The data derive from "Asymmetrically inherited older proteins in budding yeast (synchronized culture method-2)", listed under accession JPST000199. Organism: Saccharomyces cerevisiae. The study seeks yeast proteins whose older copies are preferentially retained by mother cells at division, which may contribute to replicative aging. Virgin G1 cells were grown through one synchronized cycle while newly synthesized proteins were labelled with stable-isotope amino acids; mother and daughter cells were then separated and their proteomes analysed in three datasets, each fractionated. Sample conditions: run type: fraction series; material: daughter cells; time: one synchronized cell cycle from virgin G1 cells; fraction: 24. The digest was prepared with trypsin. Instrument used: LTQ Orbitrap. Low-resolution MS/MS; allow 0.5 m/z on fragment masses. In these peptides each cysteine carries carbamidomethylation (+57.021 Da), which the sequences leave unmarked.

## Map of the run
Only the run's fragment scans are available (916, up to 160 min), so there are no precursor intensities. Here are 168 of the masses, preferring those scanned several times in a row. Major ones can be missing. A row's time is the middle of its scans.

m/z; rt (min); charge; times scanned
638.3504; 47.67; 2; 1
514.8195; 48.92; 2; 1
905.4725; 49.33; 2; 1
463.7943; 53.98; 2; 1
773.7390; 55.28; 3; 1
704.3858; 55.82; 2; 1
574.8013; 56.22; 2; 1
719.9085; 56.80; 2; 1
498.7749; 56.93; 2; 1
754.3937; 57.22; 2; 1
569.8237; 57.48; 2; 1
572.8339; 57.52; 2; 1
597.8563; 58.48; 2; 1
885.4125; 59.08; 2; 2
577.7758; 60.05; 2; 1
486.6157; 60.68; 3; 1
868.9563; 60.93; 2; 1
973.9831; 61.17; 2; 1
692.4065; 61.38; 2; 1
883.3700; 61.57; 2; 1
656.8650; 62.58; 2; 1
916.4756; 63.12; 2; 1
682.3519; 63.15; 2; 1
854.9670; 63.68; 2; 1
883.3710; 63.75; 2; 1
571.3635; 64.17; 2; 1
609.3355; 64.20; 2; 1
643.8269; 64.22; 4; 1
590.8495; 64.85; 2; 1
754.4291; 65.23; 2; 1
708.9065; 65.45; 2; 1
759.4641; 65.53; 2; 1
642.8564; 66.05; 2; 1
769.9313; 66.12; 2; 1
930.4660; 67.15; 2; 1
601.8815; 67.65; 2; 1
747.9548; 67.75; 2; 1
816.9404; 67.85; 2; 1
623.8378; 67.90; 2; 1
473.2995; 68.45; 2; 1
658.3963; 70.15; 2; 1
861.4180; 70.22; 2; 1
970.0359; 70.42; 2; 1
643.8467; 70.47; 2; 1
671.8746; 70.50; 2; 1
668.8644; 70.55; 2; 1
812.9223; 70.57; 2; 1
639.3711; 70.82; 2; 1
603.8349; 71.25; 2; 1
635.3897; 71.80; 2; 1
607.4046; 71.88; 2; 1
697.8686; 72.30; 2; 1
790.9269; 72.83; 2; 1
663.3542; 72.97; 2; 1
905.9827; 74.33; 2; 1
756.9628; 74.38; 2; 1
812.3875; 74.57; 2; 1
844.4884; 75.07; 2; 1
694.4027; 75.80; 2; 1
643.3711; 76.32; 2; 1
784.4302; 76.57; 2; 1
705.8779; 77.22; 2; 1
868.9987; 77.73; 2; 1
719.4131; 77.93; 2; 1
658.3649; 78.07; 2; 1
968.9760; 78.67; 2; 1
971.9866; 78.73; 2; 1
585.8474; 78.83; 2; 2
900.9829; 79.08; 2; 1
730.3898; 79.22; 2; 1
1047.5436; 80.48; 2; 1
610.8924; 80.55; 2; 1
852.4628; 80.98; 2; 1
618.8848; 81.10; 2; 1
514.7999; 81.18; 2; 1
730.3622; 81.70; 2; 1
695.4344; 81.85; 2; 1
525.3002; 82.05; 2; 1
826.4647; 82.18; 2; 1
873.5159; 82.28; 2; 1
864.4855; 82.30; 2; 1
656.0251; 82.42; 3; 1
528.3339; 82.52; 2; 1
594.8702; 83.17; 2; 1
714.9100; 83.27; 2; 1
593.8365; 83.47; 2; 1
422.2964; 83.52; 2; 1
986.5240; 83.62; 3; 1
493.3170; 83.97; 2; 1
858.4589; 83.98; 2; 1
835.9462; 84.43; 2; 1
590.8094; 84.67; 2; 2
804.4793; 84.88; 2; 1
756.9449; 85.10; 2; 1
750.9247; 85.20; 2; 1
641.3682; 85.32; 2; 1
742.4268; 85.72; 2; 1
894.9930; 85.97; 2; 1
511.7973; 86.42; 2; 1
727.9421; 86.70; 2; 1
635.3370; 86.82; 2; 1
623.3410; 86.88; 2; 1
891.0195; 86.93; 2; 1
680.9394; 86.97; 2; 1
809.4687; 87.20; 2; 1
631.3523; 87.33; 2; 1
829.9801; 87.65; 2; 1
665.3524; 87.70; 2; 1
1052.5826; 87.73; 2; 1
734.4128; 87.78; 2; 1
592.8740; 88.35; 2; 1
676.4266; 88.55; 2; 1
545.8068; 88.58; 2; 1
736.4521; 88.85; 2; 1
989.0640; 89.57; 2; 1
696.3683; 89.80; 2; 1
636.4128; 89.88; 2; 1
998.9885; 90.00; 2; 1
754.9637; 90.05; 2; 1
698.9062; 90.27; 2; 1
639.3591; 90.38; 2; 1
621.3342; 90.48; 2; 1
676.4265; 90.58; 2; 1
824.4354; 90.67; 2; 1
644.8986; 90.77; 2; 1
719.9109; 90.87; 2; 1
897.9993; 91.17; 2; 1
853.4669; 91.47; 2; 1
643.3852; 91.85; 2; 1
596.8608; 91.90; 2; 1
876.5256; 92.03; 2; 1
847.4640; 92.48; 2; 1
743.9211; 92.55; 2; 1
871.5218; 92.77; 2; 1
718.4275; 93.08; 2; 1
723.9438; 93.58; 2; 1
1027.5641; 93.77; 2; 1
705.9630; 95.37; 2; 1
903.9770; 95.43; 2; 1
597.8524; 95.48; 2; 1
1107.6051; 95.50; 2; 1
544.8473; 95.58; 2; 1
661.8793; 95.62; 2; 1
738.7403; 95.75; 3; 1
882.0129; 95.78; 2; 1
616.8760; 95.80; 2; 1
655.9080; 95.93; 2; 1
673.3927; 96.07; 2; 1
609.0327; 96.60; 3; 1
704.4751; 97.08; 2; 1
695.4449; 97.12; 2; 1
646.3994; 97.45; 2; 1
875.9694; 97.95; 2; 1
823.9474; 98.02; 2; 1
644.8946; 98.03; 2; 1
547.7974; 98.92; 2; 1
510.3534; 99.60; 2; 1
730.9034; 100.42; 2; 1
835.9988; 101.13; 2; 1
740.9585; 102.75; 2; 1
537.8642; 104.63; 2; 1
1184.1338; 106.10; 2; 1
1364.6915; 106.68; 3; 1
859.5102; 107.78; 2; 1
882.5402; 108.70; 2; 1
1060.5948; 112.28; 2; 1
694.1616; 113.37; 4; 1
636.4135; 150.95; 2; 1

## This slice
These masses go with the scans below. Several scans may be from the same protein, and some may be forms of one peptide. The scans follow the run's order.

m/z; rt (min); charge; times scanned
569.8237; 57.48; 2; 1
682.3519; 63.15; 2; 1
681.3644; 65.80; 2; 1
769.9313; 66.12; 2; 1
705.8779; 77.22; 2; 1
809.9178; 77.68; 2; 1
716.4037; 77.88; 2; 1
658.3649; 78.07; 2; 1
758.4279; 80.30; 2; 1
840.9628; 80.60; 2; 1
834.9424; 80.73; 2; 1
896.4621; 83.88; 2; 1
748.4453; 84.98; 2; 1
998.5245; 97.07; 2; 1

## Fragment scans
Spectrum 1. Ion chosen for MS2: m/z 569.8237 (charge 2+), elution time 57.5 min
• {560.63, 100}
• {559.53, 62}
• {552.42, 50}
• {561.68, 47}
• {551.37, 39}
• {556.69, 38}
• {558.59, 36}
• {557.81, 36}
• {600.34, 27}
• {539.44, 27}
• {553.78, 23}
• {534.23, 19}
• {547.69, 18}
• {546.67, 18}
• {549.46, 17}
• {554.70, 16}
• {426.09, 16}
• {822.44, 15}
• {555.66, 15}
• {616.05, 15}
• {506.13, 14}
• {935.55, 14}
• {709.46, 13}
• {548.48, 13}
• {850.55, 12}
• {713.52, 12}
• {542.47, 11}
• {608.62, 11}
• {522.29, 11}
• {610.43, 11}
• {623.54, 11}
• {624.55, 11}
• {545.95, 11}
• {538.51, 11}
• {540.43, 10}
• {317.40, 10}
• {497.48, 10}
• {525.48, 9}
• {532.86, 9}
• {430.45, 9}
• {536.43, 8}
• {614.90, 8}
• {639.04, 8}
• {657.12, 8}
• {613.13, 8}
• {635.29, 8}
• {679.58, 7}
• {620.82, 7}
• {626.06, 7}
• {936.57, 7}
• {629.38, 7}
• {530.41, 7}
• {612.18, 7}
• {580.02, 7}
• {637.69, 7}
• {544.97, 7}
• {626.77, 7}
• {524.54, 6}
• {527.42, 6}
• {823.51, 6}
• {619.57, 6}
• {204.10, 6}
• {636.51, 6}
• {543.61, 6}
Peptide call: AGCHIAVILGK [0.99]
Source protein: Histidine--tRNA ligase, mitochondrial (HTS1, P07263)
Peak annotations: 204.10 -> y(2) | 317.40 -> y(3) | 426.09 -> b(4) | 430.45 -> y(4) | 506.13 -> y(9) 2+ | 534.23 -> y(10) 2+ | 539.44 -> b(5) | 540.43 -> b(5) isotope | 560.63 -> precursor-H2O 2+ | 600.34 -> y(6) | 610.43 -> b(6) | 709.46 -> b(7) | 713.52 -> y(7) | 822.44 -> b(8) | 823.51 -> b(8) isotope | 850.55 -> y(8) | 935.55 -> b(9) | 936.57 -> b(9) isotope

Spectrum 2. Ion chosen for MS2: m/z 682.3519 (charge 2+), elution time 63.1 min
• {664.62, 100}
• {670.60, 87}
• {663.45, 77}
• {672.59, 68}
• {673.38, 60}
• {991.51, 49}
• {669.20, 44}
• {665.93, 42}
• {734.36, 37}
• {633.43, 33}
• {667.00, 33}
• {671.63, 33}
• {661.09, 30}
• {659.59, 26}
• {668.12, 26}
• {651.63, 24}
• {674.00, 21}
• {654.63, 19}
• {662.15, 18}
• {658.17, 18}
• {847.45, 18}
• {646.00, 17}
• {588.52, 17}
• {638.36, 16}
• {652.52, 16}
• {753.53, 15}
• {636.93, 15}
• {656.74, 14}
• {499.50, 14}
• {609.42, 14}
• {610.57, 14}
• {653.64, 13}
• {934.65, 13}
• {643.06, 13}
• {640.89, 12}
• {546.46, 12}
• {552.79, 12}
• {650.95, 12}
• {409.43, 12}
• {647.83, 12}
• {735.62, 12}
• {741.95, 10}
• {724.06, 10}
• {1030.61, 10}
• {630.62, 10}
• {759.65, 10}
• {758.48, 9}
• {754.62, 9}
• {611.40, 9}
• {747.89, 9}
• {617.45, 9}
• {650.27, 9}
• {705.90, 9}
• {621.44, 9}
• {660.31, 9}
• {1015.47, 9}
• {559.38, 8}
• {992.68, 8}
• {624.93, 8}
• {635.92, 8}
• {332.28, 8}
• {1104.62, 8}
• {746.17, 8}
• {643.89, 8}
Peptide call: STALGSLTSHSFR [0.99]
Source protein: Carnitine O-acetyltransferase YAT2 (YAT2, P40017)
Peak annotations: 546.46 -> y(4) | 552.79 -> y(10) 2+ | 588.52 -> y(11) 2+ | 633.43 -> y(5) | 734.36 -> y(6) | 847.45 -> y(7) | 934.65 -> y(8) | 991.51 -> y(9) | 992.68 -> y(9) isotope | 1104.62 -> y(10)

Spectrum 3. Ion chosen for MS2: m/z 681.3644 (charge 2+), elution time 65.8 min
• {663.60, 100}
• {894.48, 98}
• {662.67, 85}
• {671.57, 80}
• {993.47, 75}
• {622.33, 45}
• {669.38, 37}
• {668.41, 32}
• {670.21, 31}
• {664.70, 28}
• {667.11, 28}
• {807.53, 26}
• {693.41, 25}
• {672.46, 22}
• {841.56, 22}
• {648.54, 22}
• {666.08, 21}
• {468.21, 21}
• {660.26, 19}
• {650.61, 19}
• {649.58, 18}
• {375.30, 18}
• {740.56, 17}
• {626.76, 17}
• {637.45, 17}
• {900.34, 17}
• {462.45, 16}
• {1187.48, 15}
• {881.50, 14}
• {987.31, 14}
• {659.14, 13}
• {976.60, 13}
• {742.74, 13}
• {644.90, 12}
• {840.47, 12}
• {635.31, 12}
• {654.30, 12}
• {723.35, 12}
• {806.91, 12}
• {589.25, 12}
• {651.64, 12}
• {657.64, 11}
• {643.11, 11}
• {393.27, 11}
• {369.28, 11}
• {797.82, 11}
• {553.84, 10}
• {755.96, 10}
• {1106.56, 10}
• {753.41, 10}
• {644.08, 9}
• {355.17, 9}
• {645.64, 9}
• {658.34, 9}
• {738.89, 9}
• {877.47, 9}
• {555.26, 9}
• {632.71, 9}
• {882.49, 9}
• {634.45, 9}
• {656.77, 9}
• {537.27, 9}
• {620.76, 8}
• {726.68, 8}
Peptide call: AIAIVSNACSSIR [0.99]
Source protein: Ubiquitin fusion degradation protein 4 (UFD4, P33202)
Peak annotations: 369.28 -> b(4) | 375.30 -> y(3) | 462.45 -> y(4) | 468.21 -> b(5) | 553.84 -> y(10) 2+ | 555.26 -> b(6) | 622.33 -> y(5) | 669.38 -> b(7) | 693.41 -> y(6) | 740.56 -> b(8) | 807.53 -> y(7) | 877.47 -> y(8)-NH3 | 894.48 -> y(8) | 900.34 -> b(9) | 993.47 -> y(9) | 1106.56 -> y(10) | 1187.48 -> b(12)

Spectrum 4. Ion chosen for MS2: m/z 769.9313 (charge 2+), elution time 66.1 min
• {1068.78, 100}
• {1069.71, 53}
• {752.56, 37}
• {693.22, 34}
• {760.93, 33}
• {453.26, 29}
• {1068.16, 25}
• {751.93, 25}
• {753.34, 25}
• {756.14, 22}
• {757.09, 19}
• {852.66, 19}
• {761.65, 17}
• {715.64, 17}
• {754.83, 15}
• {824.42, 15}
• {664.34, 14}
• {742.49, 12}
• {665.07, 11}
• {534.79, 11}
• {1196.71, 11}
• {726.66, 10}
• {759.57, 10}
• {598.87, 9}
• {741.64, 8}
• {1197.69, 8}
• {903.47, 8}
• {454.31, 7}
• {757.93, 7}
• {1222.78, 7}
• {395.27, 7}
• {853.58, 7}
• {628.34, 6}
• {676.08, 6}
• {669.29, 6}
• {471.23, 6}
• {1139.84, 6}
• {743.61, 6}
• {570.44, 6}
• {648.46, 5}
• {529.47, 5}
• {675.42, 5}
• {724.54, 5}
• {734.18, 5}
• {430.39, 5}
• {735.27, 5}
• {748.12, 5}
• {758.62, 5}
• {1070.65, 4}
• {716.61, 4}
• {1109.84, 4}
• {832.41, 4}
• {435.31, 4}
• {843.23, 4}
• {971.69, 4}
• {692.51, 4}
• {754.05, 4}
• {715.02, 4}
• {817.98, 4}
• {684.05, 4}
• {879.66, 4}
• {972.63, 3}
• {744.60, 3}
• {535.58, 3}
Peptide call: GPGMGAPLHSVVIAAR[+6.0201] [0.99]
Source protein: tRNA N6-adenosine threonylcarbamoyltransferase (KAE1, P36132)
Peak annotations: 453.26 -> b(6)-H2O | 454.31 -> b(6)-H2O isotope | 471.23 -> b(6) | 534.79 -> y(10) 2+ | 570.44 -> y(11) 2+ | 598.87 -> y(12) 2+ | 693.22 -> y(14) 2+ | 741.64 -> y(15) 2+ | 760.93 -> precursor-H2O 2+ | 971.69 -> y(9) | 1068.78 -> y(10) | 1069.71 -> y(10) isotope | 1196.71 -> y(12) | 1197.69 -> y(12) isotope

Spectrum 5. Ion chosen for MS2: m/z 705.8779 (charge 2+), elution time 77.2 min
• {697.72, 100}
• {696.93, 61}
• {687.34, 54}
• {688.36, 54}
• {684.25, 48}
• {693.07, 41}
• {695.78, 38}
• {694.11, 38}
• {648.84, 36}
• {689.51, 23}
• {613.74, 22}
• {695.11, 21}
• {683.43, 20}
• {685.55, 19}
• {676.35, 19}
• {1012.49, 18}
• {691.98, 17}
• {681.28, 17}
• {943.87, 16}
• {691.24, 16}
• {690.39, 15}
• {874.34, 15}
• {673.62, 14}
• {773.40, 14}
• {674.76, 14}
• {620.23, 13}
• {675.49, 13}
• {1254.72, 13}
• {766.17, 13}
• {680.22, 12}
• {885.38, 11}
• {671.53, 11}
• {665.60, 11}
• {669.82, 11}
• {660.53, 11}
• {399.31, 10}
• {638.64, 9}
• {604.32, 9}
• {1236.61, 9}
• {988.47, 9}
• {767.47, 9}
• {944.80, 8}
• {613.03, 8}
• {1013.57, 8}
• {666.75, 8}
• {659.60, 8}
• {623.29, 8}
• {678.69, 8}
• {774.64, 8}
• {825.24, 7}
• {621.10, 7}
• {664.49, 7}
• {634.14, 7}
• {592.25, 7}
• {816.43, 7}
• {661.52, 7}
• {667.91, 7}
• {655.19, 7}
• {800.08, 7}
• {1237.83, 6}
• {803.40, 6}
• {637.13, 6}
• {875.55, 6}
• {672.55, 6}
Peptide call: RLENFITNTFR [0.99]
Source protein: DnaJ homolog 1, mitochondrial (MDJ1, P35191)
Peak annotations: 399.31 -> b(3) | 620.23 -> y(5)-H2O | 696.93 -> precursor-H2O 2+ | 697.72 -> precursor-NH3 2+ | 773.40 -> b(6) | 874.34 -> b(7) | 988.47 -> b(8) | 1012.49 -> y(8) | 1013.57 -> y(8) isotope | 1236.61 -> b(10) | 1254.72 -> y(10)

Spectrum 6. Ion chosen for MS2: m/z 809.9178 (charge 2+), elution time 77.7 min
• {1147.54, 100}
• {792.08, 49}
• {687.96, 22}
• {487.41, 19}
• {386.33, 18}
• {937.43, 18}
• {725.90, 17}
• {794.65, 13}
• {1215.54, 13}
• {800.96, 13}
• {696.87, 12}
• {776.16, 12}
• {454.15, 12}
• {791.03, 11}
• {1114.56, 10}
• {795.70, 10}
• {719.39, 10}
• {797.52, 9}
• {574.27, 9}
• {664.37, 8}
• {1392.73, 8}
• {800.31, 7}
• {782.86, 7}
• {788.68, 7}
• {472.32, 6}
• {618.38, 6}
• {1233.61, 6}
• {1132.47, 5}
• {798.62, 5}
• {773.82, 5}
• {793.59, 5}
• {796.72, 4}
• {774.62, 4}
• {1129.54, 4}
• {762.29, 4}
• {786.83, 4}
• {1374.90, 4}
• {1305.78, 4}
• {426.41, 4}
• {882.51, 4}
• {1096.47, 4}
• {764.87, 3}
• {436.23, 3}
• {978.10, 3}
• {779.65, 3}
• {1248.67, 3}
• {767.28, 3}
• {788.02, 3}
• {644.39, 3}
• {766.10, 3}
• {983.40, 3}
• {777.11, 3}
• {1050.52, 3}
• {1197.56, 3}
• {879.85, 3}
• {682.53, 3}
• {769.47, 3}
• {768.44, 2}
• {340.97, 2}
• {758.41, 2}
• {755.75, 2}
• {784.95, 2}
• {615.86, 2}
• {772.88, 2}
Peptide call: LLSGTPIMSTMTPNR [0.99]
Source protein: Nucleolar protein NET1 (NET1, P47035)
Peak annotations: 386.33 -> y(3) | 472.32 -> b(5) | 487.41 -> y(4) | 574.27 -> y(10) 2+ | 618.38 -> y(5) | 664.37 -> b(7)-H2O | 682.53 -> b(7) | 687.96 -> y(13)-H2O 2+ | 696.87 -> y(13) 2+ | 719.39 -> y(6) | 800.96 -> precursor-H2O 2+ | 882.51 -> b(9)-H2O | 937.43 -> y(8) | 1050.52 -> y(9) | 1114.56 -> b(11)-H2O | 1129.54 -> y(10)-H2O | 1132.47 -> b(11) | 1147.54 -> y(10) | 1215.54 -> b(12)-H2O | 1233.61 -> b(12) | 1248.67 -> y(11) | 1305.78 -> y(12) | 1392.73 -> y(13)

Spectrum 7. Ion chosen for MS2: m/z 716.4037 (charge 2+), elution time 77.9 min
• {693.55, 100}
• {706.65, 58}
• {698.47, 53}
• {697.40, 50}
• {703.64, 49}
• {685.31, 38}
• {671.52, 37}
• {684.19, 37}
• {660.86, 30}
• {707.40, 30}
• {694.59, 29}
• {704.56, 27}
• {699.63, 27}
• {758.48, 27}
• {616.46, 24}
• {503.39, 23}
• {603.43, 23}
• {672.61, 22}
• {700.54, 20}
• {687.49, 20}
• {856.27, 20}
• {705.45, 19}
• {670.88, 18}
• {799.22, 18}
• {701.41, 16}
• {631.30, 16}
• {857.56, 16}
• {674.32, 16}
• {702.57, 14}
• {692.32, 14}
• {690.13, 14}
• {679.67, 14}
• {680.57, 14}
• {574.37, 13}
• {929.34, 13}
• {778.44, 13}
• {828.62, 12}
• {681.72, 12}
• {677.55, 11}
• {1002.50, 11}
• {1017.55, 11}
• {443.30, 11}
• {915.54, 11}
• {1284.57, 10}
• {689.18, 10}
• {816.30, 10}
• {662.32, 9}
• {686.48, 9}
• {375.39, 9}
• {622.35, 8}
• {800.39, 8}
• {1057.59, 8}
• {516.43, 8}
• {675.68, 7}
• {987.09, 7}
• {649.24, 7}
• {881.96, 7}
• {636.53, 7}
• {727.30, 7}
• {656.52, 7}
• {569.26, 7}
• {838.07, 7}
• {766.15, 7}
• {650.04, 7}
Peptide call: ILTSCVAAIQSIR [0.99]
Source protein: 2',3'-cyclic-nucleotide 3'-phosphodiesterase (CPD1, P53314)
Peak annotations: 375.39 -> y(3) | 503.39 -> y(4) | 603.43 -> y(11) 2+ | 616.46 -> y(5) | 656.52 -> b(6)-H2O | 674.32 -> b(6) | 687.49 -> y(6) | 727.30 -> b(7)-H2O | 758.48 -> y(7) | 816.30 -> b(8) | 857.56 -> y(8) | 1017.55 -> y(9) | 1057.59 -> b(10)

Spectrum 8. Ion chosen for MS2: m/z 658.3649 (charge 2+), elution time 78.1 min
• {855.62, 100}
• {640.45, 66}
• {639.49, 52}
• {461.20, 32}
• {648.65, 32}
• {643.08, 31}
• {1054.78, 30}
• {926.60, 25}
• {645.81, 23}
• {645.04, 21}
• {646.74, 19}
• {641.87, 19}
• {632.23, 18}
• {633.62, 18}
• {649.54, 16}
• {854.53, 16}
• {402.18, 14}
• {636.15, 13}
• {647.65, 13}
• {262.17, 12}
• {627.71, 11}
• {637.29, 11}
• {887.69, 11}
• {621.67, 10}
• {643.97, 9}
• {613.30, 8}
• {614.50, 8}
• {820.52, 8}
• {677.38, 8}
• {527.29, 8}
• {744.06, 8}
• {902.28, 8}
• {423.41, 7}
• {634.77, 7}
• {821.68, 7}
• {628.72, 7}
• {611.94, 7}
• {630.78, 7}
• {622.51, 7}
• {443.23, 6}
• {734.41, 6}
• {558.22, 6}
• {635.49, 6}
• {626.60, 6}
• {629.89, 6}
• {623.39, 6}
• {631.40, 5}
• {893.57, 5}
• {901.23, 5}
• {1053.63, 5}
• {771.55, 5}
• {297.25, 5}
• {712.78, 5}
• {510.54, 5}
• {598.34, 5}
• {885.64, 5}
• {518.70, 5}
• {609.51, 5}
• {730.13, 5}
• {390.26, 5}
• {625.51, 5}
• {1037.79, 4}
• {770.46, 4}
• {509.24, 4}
Peptide call: IIAENTNVAKDK [0.75]
Source protein: Polyamine N-acetyltransferase 1 (PAA1, Q12447), if the peptide is right
Peak annotations: 262.17 -> y(2) | 390.26 -> y(3) | 443.23 -> y(4)-H2O | 461.20 -> y(4) | 625.51 -> b(6)-NH3 | 855.62 -> b(8) | 926.60 -> b(9) | 1054.78 -> b(10)

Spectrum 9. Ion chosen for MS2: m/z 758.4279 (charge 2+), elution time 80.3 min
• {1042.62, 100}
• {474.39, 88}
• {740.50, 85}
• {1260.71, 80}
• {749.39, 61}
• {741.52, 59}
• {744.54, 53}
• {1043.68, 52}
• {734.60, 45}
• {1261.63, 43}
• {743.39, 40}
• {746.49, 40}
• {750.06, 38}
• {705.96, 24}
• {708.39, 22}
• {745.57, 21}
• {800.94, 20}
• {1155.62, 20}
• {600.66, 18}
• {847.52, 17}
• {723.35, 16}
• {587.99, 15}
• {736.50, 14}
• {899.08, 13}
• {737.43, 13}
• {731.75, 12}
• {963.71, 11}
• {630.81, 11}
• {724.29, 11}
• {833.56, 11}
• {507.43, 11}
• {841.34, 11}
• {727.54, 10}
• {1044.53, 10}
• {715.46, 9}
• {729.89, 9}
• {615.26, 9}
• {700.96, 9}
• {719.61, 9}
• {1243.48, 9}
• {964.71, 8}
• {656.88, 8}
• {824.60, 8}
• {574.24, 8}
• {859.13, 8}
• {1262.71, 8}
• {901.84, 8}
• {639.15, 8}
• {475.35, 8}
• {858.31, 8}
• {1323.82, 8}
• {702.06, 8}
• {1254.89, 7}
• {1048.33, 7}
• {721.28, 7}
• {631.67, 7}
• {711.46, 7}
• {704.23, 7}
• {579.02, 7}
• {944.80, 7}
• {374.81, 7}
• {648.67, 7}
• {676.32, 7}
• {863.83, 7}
Peptide call: VRPSLSSLSDLVSR [0.98]
Source protein: Nucleolar protein NET1 (NET1, P47035)
Peak annotations: 474.39 -> y(4) | 475.35 -> y(4) isotope | 630.81 -> y(12) 2+ | 676.32 -> y(6) | 727.54 -> b(7) | 749.39 -> precursor-H2O 2+ | 963.71 -> y(9) | 964.71 -> y(9) isotope | 1042.62 -> b(10) | 1043.68 -> b(10) isotope | 1155.62 -> b(11) | 1254.89 -> b(12) | 1260.71 -> y(12) | 1261.63 -> y(12) isotope | 1323.82 -> b(13)-H2O

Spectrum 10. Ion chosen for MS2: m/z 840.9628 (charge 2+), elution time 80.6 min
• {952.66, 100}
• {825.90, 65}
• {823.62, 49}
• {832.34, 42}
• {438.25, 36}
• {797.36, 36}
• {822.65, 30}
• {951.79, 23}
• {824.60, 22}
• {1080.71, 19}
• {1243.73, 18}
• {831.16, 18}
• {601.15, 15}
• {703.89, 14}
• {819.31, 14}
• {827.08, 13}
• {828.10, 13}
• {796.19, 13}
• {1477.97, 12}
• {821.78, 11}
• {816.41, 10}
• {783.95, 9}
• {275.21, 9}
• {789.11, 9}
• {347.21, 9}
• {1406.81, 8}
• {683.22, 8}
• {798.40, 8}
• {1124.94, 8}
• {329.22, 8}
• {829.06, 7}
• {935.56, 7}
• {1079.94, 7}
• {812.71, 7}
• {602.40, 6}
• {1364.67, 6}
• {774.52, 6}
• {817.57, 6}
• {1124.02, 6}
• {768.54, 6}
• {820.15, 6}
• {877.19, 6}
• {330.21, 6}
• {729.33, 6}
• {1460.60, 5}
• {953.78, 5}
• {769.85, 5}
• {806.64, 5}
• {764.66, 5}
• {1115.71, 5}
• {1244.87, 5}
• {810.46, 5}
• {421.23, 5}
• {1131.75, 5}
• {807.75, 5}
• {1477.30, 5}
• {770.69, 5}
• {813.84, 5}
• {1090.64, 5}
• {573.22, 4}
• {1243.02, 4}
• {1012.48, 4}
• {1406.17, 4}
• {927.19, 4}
Peptide call: NCYYK[+6.0201]PSVLNLIGK[+6.0201] [0.99]
Source protein: Tricalbin-2 (TCB2, P48231)
Peak annotations: 275.21 -> b(2) | 421.23 -> b(3)-NH3 | 438.25 -> b(3) | 573.22 -> a(4) | 601.15 -> b(4) | 703.89 -> y(12) 2+ | 783.95 -> y(13) 2+ | 832.34 -> b(6) | 1080.71 -> y(10) | 1243.73 -> y(11) | 1244.87 -> y(11) isotope | 1406.81 -> y(12)

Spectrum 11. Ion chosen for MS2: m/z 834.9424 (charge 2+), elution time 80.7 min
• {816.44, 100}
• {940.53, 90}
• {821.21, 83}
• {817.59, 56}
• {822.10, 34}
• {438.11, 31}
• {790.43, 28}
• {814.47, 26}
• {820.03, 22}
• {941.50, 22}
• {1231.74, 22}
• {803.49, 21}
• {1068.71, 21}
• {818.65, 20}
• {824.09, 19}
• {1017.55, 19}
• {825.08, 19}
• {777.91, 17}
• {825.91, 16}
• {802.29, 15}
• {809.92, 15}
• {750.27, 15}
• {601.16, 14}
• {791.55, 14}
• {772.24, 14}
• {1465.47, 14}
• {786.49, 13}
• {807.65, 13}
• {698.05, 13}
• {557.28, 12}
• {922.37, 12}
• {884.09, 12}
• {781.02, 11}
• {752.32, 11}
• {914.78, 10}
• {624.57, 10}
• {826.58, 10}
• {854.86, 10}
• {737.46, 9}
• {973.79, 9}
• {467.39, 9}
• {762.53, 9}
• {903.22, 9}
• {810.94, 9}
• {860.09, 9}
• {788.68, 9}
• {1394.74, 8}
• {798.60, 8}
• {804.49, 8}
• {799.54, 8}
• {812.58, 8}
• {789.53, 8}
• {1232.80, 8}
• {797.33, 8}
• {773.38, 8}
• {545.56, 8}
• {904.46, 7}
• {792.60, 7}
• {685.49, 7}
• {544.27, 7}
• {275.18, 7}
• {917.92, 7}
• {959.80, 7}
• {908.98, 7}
Compared with scan 10, this peptide measures about 12.04 Da lighter. Recurring here: that scan's b(2), b(3) and b(4). Shifted by that mass, divided by the ion's charge: scan 10's y(10) to 1068.71, y(11) to 1231.74, y(12) to 1394.74, y(12) 2+ to 698.05, y(13) 2+ to 777.91.
Peptide call: NCYYKPSVLNLIGK [0.99]
Source protein: Tricalbin-2 (TCB2, P48231)
Peak annotations: 275.18 -> b(2) | 438.11 -> b(3) | 544.27 -> y(5) | 601.16 -> b(4) | 698.05 -> y(12) 2+ | 777.91 -> y(13) 2+ | 940.53 -> y(9) | 941.50 -> y(9) isotope | 1068.71 -> y(10) | 1231.74 -> y(11) | 1232.80 -> y(11) isotope | 1394.74 -> y(12)

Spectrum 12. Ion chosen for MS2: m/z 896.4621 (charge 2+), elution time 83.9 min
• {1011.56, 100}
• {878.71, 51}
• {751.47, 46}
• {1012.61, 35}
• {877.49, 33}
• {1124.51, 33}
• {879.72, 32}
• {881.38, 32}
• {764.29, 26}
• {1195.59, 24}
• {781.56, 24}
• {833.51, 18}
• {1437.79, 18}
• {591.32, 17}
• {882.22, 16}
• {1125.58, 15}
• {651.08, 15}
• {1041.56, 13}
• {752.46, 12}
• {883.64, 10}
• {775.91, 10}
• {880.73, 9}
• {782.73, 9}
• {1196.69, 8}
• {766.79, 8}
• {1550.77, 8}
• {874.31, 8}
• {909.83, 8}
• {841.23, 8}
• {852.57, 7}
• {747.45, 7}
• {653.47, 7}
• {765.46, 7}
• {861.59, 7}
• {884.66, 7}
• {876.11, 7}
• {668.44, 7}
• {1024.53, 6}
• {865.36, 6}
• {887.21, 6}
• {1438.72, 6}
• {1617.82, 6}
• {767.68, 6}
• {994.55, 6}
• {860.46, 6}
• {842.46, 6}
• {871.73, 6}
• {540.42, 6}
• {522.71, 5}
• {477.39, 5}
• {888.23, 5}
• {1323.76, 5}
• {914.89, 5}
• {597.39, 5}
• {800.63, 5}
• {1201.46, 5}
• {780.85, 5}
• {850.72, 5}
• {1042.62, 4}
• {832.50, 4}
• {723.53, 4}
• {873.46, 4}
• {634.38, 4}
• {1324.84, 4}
Peptide call: LQINQAIIFCNSTNR [0.99]
Source protein: ATP-dependent RNA helicase DHH1 (DHH1, P39517)
Peak annotations: 477.39 -> y(4) | 591.32 -> y(5) | 597.39 -> b(5) | 668.44 -> b(6) | 751.47 -> y(6) | 752.46 -> y(6) isotope | 764.29 -> b(7)-NH3 | 765.46 -> b(7)-NH3 isotope | 775.91 -> y(13) 2+ | 781.56 -> b(7) | 782.73 -> b(7) isotope | 877.49 -> b(8)-NH3 | 881.38 -> y(7)-NH3 | 882.22 -> y(7)-NH3 isotope | 994.55 -> y(8)-NH3 | 1011.56 -> y(8) | 1012.61 -> y(8) isotope | 1024.53 -> b(9)-NH3 | 1041.56 -> b(9) | 1042.62 -> b(9) isotope | 1124.51 -> y(9) | 1125.58 -> y(9) isotope | 1195.59 -> y(10) | 1196.69 -> y(10) isotope | 1323.76 -> y(11) | 1324.84 -> y(11) isotope | 1437.79 -> y(12) | 1438.72 -> y(12) isotope | 1550.77 -> y(13) | 1617.82 -> b(14)

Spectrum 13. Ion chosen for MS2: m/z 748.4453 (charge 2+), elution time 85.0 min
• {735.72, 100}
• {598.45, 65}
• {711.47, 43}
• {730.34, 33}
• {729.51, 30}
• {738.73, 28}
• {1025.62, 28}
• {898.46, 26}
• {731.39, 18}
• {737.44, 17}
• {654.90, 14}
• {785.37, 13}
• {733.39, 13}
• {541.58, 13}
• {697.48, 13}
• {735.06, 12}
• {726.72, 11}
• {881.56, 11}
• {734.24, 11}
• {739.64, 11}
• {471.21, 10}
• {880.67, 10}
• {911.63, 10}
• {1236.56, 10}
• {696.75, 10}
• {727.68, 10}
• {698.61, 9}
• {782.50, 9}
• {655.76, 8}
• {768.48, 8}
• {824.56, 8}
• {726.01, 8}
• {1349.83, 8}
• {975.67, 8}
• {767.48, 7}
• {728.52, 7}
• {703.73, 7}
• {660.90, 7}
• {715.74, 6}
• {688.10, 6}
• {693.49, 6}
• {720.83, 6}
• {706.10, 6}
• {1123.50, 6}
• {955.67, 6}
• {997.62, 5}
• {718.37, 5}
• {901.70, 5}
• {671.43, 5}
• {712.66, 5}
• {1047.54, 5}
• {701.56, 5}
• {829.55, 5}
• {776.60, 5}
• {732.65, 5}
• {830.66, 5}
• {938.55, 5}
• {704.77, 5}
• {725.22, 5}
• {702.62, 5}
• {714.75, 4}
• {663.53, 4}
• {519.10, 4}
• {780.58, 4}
Peptide call: AVSNVNSIIGPALIK [0.99]
Source protein: Enolase-related protein 1 (ERR1, P0CX10) (or a close relative)
Peak annotations: 471.21 -> b(5) | 598.45 -> y(6) | 663.53 -> y(13) 2+ | 693.49 -> y(7)-H2O | 711.47 -> y(7) | 712.66 -> y(7) isotope | 767.48 -> b(8)-H2O | 785.37 -> b(8) | 824.56 -> y(8) | 881.56 -> b(9)-NH3 | 898.46 -> b(9) | 911.63 -> y(9) | 938.55 -> b(10)-NH3 | 1025.62 -> y(10) | 1123.50 -> b(12) | 1236.56 -> b(13) | 1349.83 -> b(14)

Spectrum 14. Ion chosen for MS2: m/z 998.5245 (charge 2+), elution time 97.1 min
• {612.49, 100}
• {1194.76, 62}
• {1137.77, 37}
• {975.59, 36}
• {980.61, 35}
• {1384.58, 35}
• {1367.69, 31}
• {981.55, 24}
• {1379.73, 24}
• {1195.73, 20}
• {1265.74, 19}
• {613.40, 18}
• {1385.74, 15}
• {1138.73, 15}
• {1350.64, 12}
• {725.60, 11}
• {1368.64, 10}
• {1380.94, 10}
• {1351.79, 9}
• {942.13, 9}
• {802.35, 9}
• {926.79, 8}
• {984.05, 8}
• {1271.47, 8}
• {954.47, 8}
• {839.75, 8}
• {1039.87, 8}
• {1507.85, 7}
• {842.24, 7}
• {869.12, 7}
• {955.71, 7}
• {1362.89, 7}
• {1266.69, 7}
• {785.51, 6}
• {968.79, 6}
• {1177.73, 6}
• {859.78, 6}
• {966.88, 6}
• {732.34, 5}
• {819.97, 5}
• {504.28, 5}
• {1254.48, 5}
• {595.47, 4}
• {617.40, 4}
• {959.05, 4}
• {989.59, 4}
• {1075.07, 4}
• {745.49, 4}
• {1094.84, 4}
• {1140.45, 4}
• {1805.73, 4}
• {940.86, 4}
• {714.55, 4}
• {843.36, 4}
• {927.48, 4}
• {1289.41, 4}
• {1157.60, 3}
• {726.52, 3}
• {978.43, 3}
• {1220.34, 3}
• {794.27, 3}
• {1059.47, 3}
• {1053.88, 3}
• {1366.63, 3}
Peptide call: LPFMQNAGPNSNIPNLLR [0.99]
Source protein: Nucleoporin ASM4 (ASM4, Q05166)
Peak annotations: 595.47 -> y(5)-NH3 | 612.49 -> y(5) | 613.40 -> y(5) isotope | 617.40 -> b(5) | 714.55 -> b(6)-NH3 | 725.60 -> y(6) | 726.52 -> y(6) isotope | 785.51 -> b(7)-NH3 | 802.35 -> b(7) | 819.97 -> y(15) 2+ | 839.75 -> y(7) | 926.79 -> y(8) | 942.13 -> y(17) 2+ | 989.59 -> precursor-H2O 2+ | 1137.77 -> y(10) | 1138.73 -> y(10) isotope | 1140.45 -> b(11)-NH3 | 1157.60 -> b(11) | 1177.73 -> y(11)-NH3 | 1194.76 -> y(11) | 1195.73 -> y(11) isotope | 1254.48 -> b(12)-NH3 | 1265.74 -> y(12) | 1266.69 -> y(12) isotope | 1271.47 -> b(12) | 1362.89 -> y(13)-NH3 | 1366.63 -> b(13)-H2O | 1367.69 -> b(13)-NH3 | 1368.64 -> b(13)-NH3 isotope | 1379.73 -> y(13) | 1384.58 -> b(13) | 1385.74 -> b(13) isotope | 1507.85 -> y(14)

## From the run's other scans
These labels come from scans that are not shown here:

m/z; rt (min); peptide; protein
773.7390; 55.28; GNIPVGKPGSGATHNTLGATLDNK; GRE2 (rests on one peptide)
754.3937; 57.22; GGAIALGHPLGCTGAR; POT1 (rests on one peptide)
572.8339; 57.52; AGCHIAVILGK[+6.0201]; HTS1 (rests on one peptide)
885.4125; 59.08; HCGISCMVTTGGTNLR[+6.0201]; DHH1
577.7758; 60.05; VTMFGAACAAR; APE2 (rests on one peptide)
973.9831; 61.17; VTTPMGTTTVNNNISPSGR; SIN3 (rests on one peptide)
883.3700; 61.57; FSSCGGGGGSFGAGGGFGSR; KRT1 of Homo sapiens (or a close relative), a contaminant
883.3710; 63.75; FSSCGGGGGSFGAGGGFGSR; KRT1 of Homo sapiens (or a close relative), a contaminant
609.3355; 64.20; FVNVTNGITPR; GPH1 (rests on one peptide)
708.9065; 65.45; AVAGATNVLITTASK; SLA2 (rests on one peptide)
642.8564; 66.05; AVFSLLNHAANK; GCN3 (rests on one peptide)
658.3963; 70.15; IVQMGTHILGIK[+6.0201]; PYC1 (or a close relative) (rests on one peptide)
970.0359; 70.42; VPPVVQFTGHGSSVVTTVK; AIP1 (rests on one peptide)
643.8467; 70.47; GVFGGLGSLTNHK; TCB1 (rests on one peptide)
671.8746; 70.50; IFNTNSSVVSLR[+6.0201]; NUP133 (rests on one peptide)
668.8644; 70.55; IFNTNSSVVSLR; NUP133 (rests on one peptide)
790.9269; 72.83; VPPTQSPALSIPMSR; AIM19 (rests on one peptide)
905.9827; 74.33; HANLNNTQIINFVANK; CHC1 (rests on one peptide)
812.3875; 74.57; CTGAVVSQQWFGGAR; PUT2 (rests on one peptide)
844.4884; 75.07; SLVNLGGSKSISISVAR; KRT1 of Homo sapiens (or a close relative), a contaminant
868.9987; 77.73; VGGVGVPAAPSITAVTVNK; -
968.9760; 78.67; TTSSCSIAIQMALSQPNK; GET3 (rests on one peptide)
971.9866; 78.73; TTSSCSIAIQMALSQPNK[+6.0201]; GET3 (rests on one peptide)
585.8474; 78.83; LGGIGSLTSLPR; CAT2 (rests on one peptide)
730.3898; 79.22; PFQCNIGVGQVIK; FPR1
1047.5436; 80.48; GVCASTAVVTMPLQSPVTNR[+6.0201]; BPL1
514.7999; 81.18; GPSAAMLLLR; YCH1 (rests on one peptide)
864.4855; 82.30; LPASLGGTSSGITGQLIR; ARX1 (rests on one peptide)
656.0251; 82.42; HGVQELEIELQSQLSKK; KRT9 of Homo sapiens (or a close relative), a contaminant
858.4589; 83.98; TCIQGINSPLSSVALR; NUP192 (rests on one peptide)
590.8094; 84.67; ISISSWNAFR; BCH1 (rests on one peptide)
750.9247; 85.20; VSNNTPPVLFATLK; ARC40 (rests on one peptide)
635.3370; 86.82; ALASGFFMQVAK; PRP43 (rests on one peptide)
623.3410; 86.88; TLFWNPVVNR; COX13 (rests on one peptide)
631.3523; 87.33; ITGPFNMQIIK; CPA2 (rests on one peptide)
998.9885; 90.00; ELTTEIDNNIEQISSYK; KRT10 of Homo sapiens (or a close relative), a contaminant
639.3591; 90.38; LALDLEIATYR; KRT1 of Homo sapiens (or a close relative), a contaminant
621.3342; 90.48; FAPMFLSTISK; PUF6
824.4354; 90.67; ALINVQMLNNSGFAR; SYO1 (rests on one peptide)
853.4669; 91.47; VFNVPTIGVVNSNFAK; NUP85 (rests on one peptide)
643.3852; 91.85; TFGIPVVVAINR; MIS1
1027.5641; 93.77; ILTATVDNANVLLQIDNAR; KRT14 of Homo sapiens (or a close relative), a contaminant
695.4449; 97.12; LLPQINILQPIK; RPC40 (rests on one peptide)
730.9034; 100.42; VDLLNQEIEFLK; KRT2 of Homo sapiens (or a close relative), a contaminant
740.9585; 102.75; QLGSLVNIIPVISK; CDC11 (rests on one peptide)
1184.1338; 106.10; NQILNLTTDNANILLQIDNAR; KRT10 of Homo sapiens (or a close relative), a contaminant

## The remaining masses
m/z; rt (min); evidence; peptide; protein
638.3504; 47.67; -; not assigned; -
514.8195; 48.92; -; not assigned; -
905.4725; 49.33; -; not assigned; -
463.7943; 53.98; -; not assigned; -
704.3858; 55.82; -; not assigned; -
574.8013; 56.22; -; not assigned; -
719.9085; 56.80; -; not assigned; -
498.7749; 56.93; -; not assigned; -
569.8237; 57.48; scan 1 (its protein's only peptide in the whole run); AGCHIAVILGK; HTS1 (rests on one peptide)
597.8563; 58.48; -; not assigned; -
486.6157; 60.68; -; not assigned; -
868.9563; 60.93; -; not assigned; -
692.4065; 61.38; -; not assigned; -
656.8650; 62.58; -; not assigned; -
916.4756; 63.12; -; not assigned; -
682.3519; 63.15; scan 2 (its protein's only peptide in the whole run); STALGSLTSHSFR; YAT2 (rests on one peptide)
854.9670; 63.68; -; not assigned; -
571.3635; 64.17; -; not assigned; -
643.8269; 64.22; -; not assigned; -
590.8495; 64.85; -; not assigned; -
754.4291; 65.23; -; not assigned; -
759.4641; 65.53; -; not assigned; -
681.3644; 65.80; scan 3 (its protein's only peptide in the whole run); AIAIVSNACSSIR; UFD4 (rests on one peptide)
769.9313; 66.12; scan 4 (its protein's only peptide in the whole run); GPGMGAPLHSVVIAAR[+6.0201]; KAE1 (rests on one peptide)
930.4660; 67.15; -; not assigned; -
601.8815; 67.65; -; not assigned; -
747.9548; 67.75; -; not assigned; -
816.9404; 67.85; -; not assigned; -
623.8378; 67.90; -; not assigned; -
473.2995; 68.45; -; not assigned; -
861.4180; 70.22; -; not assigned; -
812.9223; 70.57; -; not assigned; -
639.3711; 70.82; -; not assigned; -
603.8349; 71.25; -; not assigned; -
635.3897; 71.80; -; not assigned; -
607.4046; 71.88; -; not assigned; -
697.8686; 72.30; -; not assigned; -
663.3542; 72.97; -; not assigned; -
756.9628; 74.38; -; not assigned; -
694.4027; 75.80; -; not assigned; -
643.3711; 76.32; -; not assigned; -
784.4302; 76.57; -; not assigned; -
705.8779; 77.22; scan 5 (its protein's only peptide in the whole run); RLENFITNTFR; MDJ1 (rests on one peptide)
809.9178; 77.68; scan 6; LLSGTPIMSTMTPNR; NET1
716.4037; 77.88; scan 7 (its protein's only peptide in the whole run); ILTSCVAAIQSIR; CPD1 (rests on one peptide)
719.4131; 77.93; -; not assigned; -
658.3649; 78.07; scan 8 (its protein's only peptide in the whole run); IIAENTNVAKDK (uncertain); PAA1, if the peptide is right (rests on one peptide)
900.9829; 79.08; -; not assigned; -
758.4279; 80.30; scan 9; VRPSLSSLSDLVSR; NET1
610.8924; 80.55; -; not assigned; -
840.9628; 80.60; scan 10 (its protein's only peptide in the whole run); NCYYK[+6.0201]PSVLNLIGK[+6.0201]; TCB2 (rests on one peptide)
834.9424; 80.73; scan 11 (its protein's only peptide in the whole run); NCYYKPSVLNLIGK; TCB2 (rests on one peptide)
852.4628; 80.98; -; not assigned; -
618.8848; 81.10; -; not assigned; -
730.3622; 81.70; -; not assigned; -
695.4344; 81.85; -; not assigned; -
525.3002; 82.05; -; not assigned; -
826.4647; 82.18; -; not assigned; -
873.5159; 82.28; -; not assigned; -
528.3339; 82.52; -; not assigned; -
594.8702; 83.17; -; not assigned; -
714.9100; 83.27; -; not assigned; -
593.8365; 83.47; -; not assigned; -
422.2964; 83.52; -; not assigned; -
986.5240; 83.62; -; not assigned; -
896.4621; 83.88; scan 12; LQINQAIIFCNSTNR; DHH1
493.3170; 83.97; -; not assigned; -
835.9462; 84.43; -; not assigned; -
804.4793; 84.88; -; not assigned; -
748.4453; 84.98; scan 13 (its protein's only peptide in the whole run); AVSNVNSIIGPALIK; ERR1 (or a close relative) (rests on one peptide)
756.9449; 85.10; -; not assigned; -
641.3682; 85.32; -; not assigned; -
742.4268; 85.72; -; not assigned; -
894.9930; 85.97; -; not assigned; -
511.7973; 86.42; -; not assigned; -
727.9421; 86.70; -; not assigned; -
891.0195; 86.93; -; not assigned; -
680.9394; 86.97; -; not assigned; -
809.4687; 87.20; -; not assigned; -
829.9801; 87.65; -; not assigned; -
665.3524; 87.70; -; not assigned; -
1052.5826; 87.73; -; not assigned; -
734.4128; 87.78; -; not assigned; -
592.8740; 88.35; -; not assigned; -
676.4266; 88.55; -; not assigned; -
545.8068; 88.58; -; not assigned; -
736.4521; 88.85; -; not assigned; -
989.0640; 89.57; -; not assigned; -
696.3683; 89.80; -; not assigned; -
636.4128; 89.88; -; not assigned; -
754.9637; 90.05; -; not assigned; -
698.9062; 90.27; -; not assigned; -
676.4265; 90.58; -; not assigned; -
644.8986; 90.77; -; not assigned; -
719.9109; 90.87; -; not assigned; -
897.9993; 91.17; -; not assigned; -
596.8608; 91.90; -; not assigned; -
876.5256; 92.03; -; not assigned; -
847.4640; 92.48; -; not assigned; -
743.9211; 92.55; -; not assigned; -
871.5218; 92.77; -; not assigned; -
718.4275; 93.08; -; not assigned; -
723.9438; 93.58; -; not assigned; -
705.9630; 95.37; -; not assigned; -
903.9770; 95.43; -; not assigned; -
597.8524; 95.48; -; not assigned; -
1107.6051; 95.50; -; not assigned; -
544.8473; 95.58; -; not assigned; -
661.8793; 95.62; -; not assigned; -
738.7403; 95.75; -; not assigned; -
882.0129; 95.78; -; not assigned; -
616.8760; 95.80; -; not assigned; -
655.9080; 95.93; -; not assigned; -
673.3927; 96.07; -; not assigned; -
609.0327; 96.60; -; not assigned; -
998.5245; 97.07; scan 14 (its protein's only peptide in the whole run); LPFMQNAGPNSNIPNLLR; ASM4 (rests on one peptide)
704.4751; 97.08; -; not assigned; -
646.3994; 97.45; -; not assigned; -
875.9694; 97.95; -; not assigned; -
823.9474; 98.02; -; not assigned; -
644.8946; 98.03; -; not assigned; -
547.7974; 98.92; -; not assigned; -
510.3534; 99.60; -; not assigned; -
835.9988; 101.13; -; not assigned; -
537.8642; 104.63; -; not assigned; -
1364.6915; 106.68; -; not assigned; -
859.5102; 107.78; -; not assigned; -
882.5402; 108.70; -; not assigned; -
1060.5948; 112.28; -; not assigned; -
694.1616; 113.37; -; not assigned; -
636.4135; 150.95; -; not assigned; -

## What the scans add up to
- Scans 6 and 9: 2 peptides of Nucleolar protein NET1 (NET1, P47035). These scans cover residues 293-307 and 1079-1092 of its 1189 residues.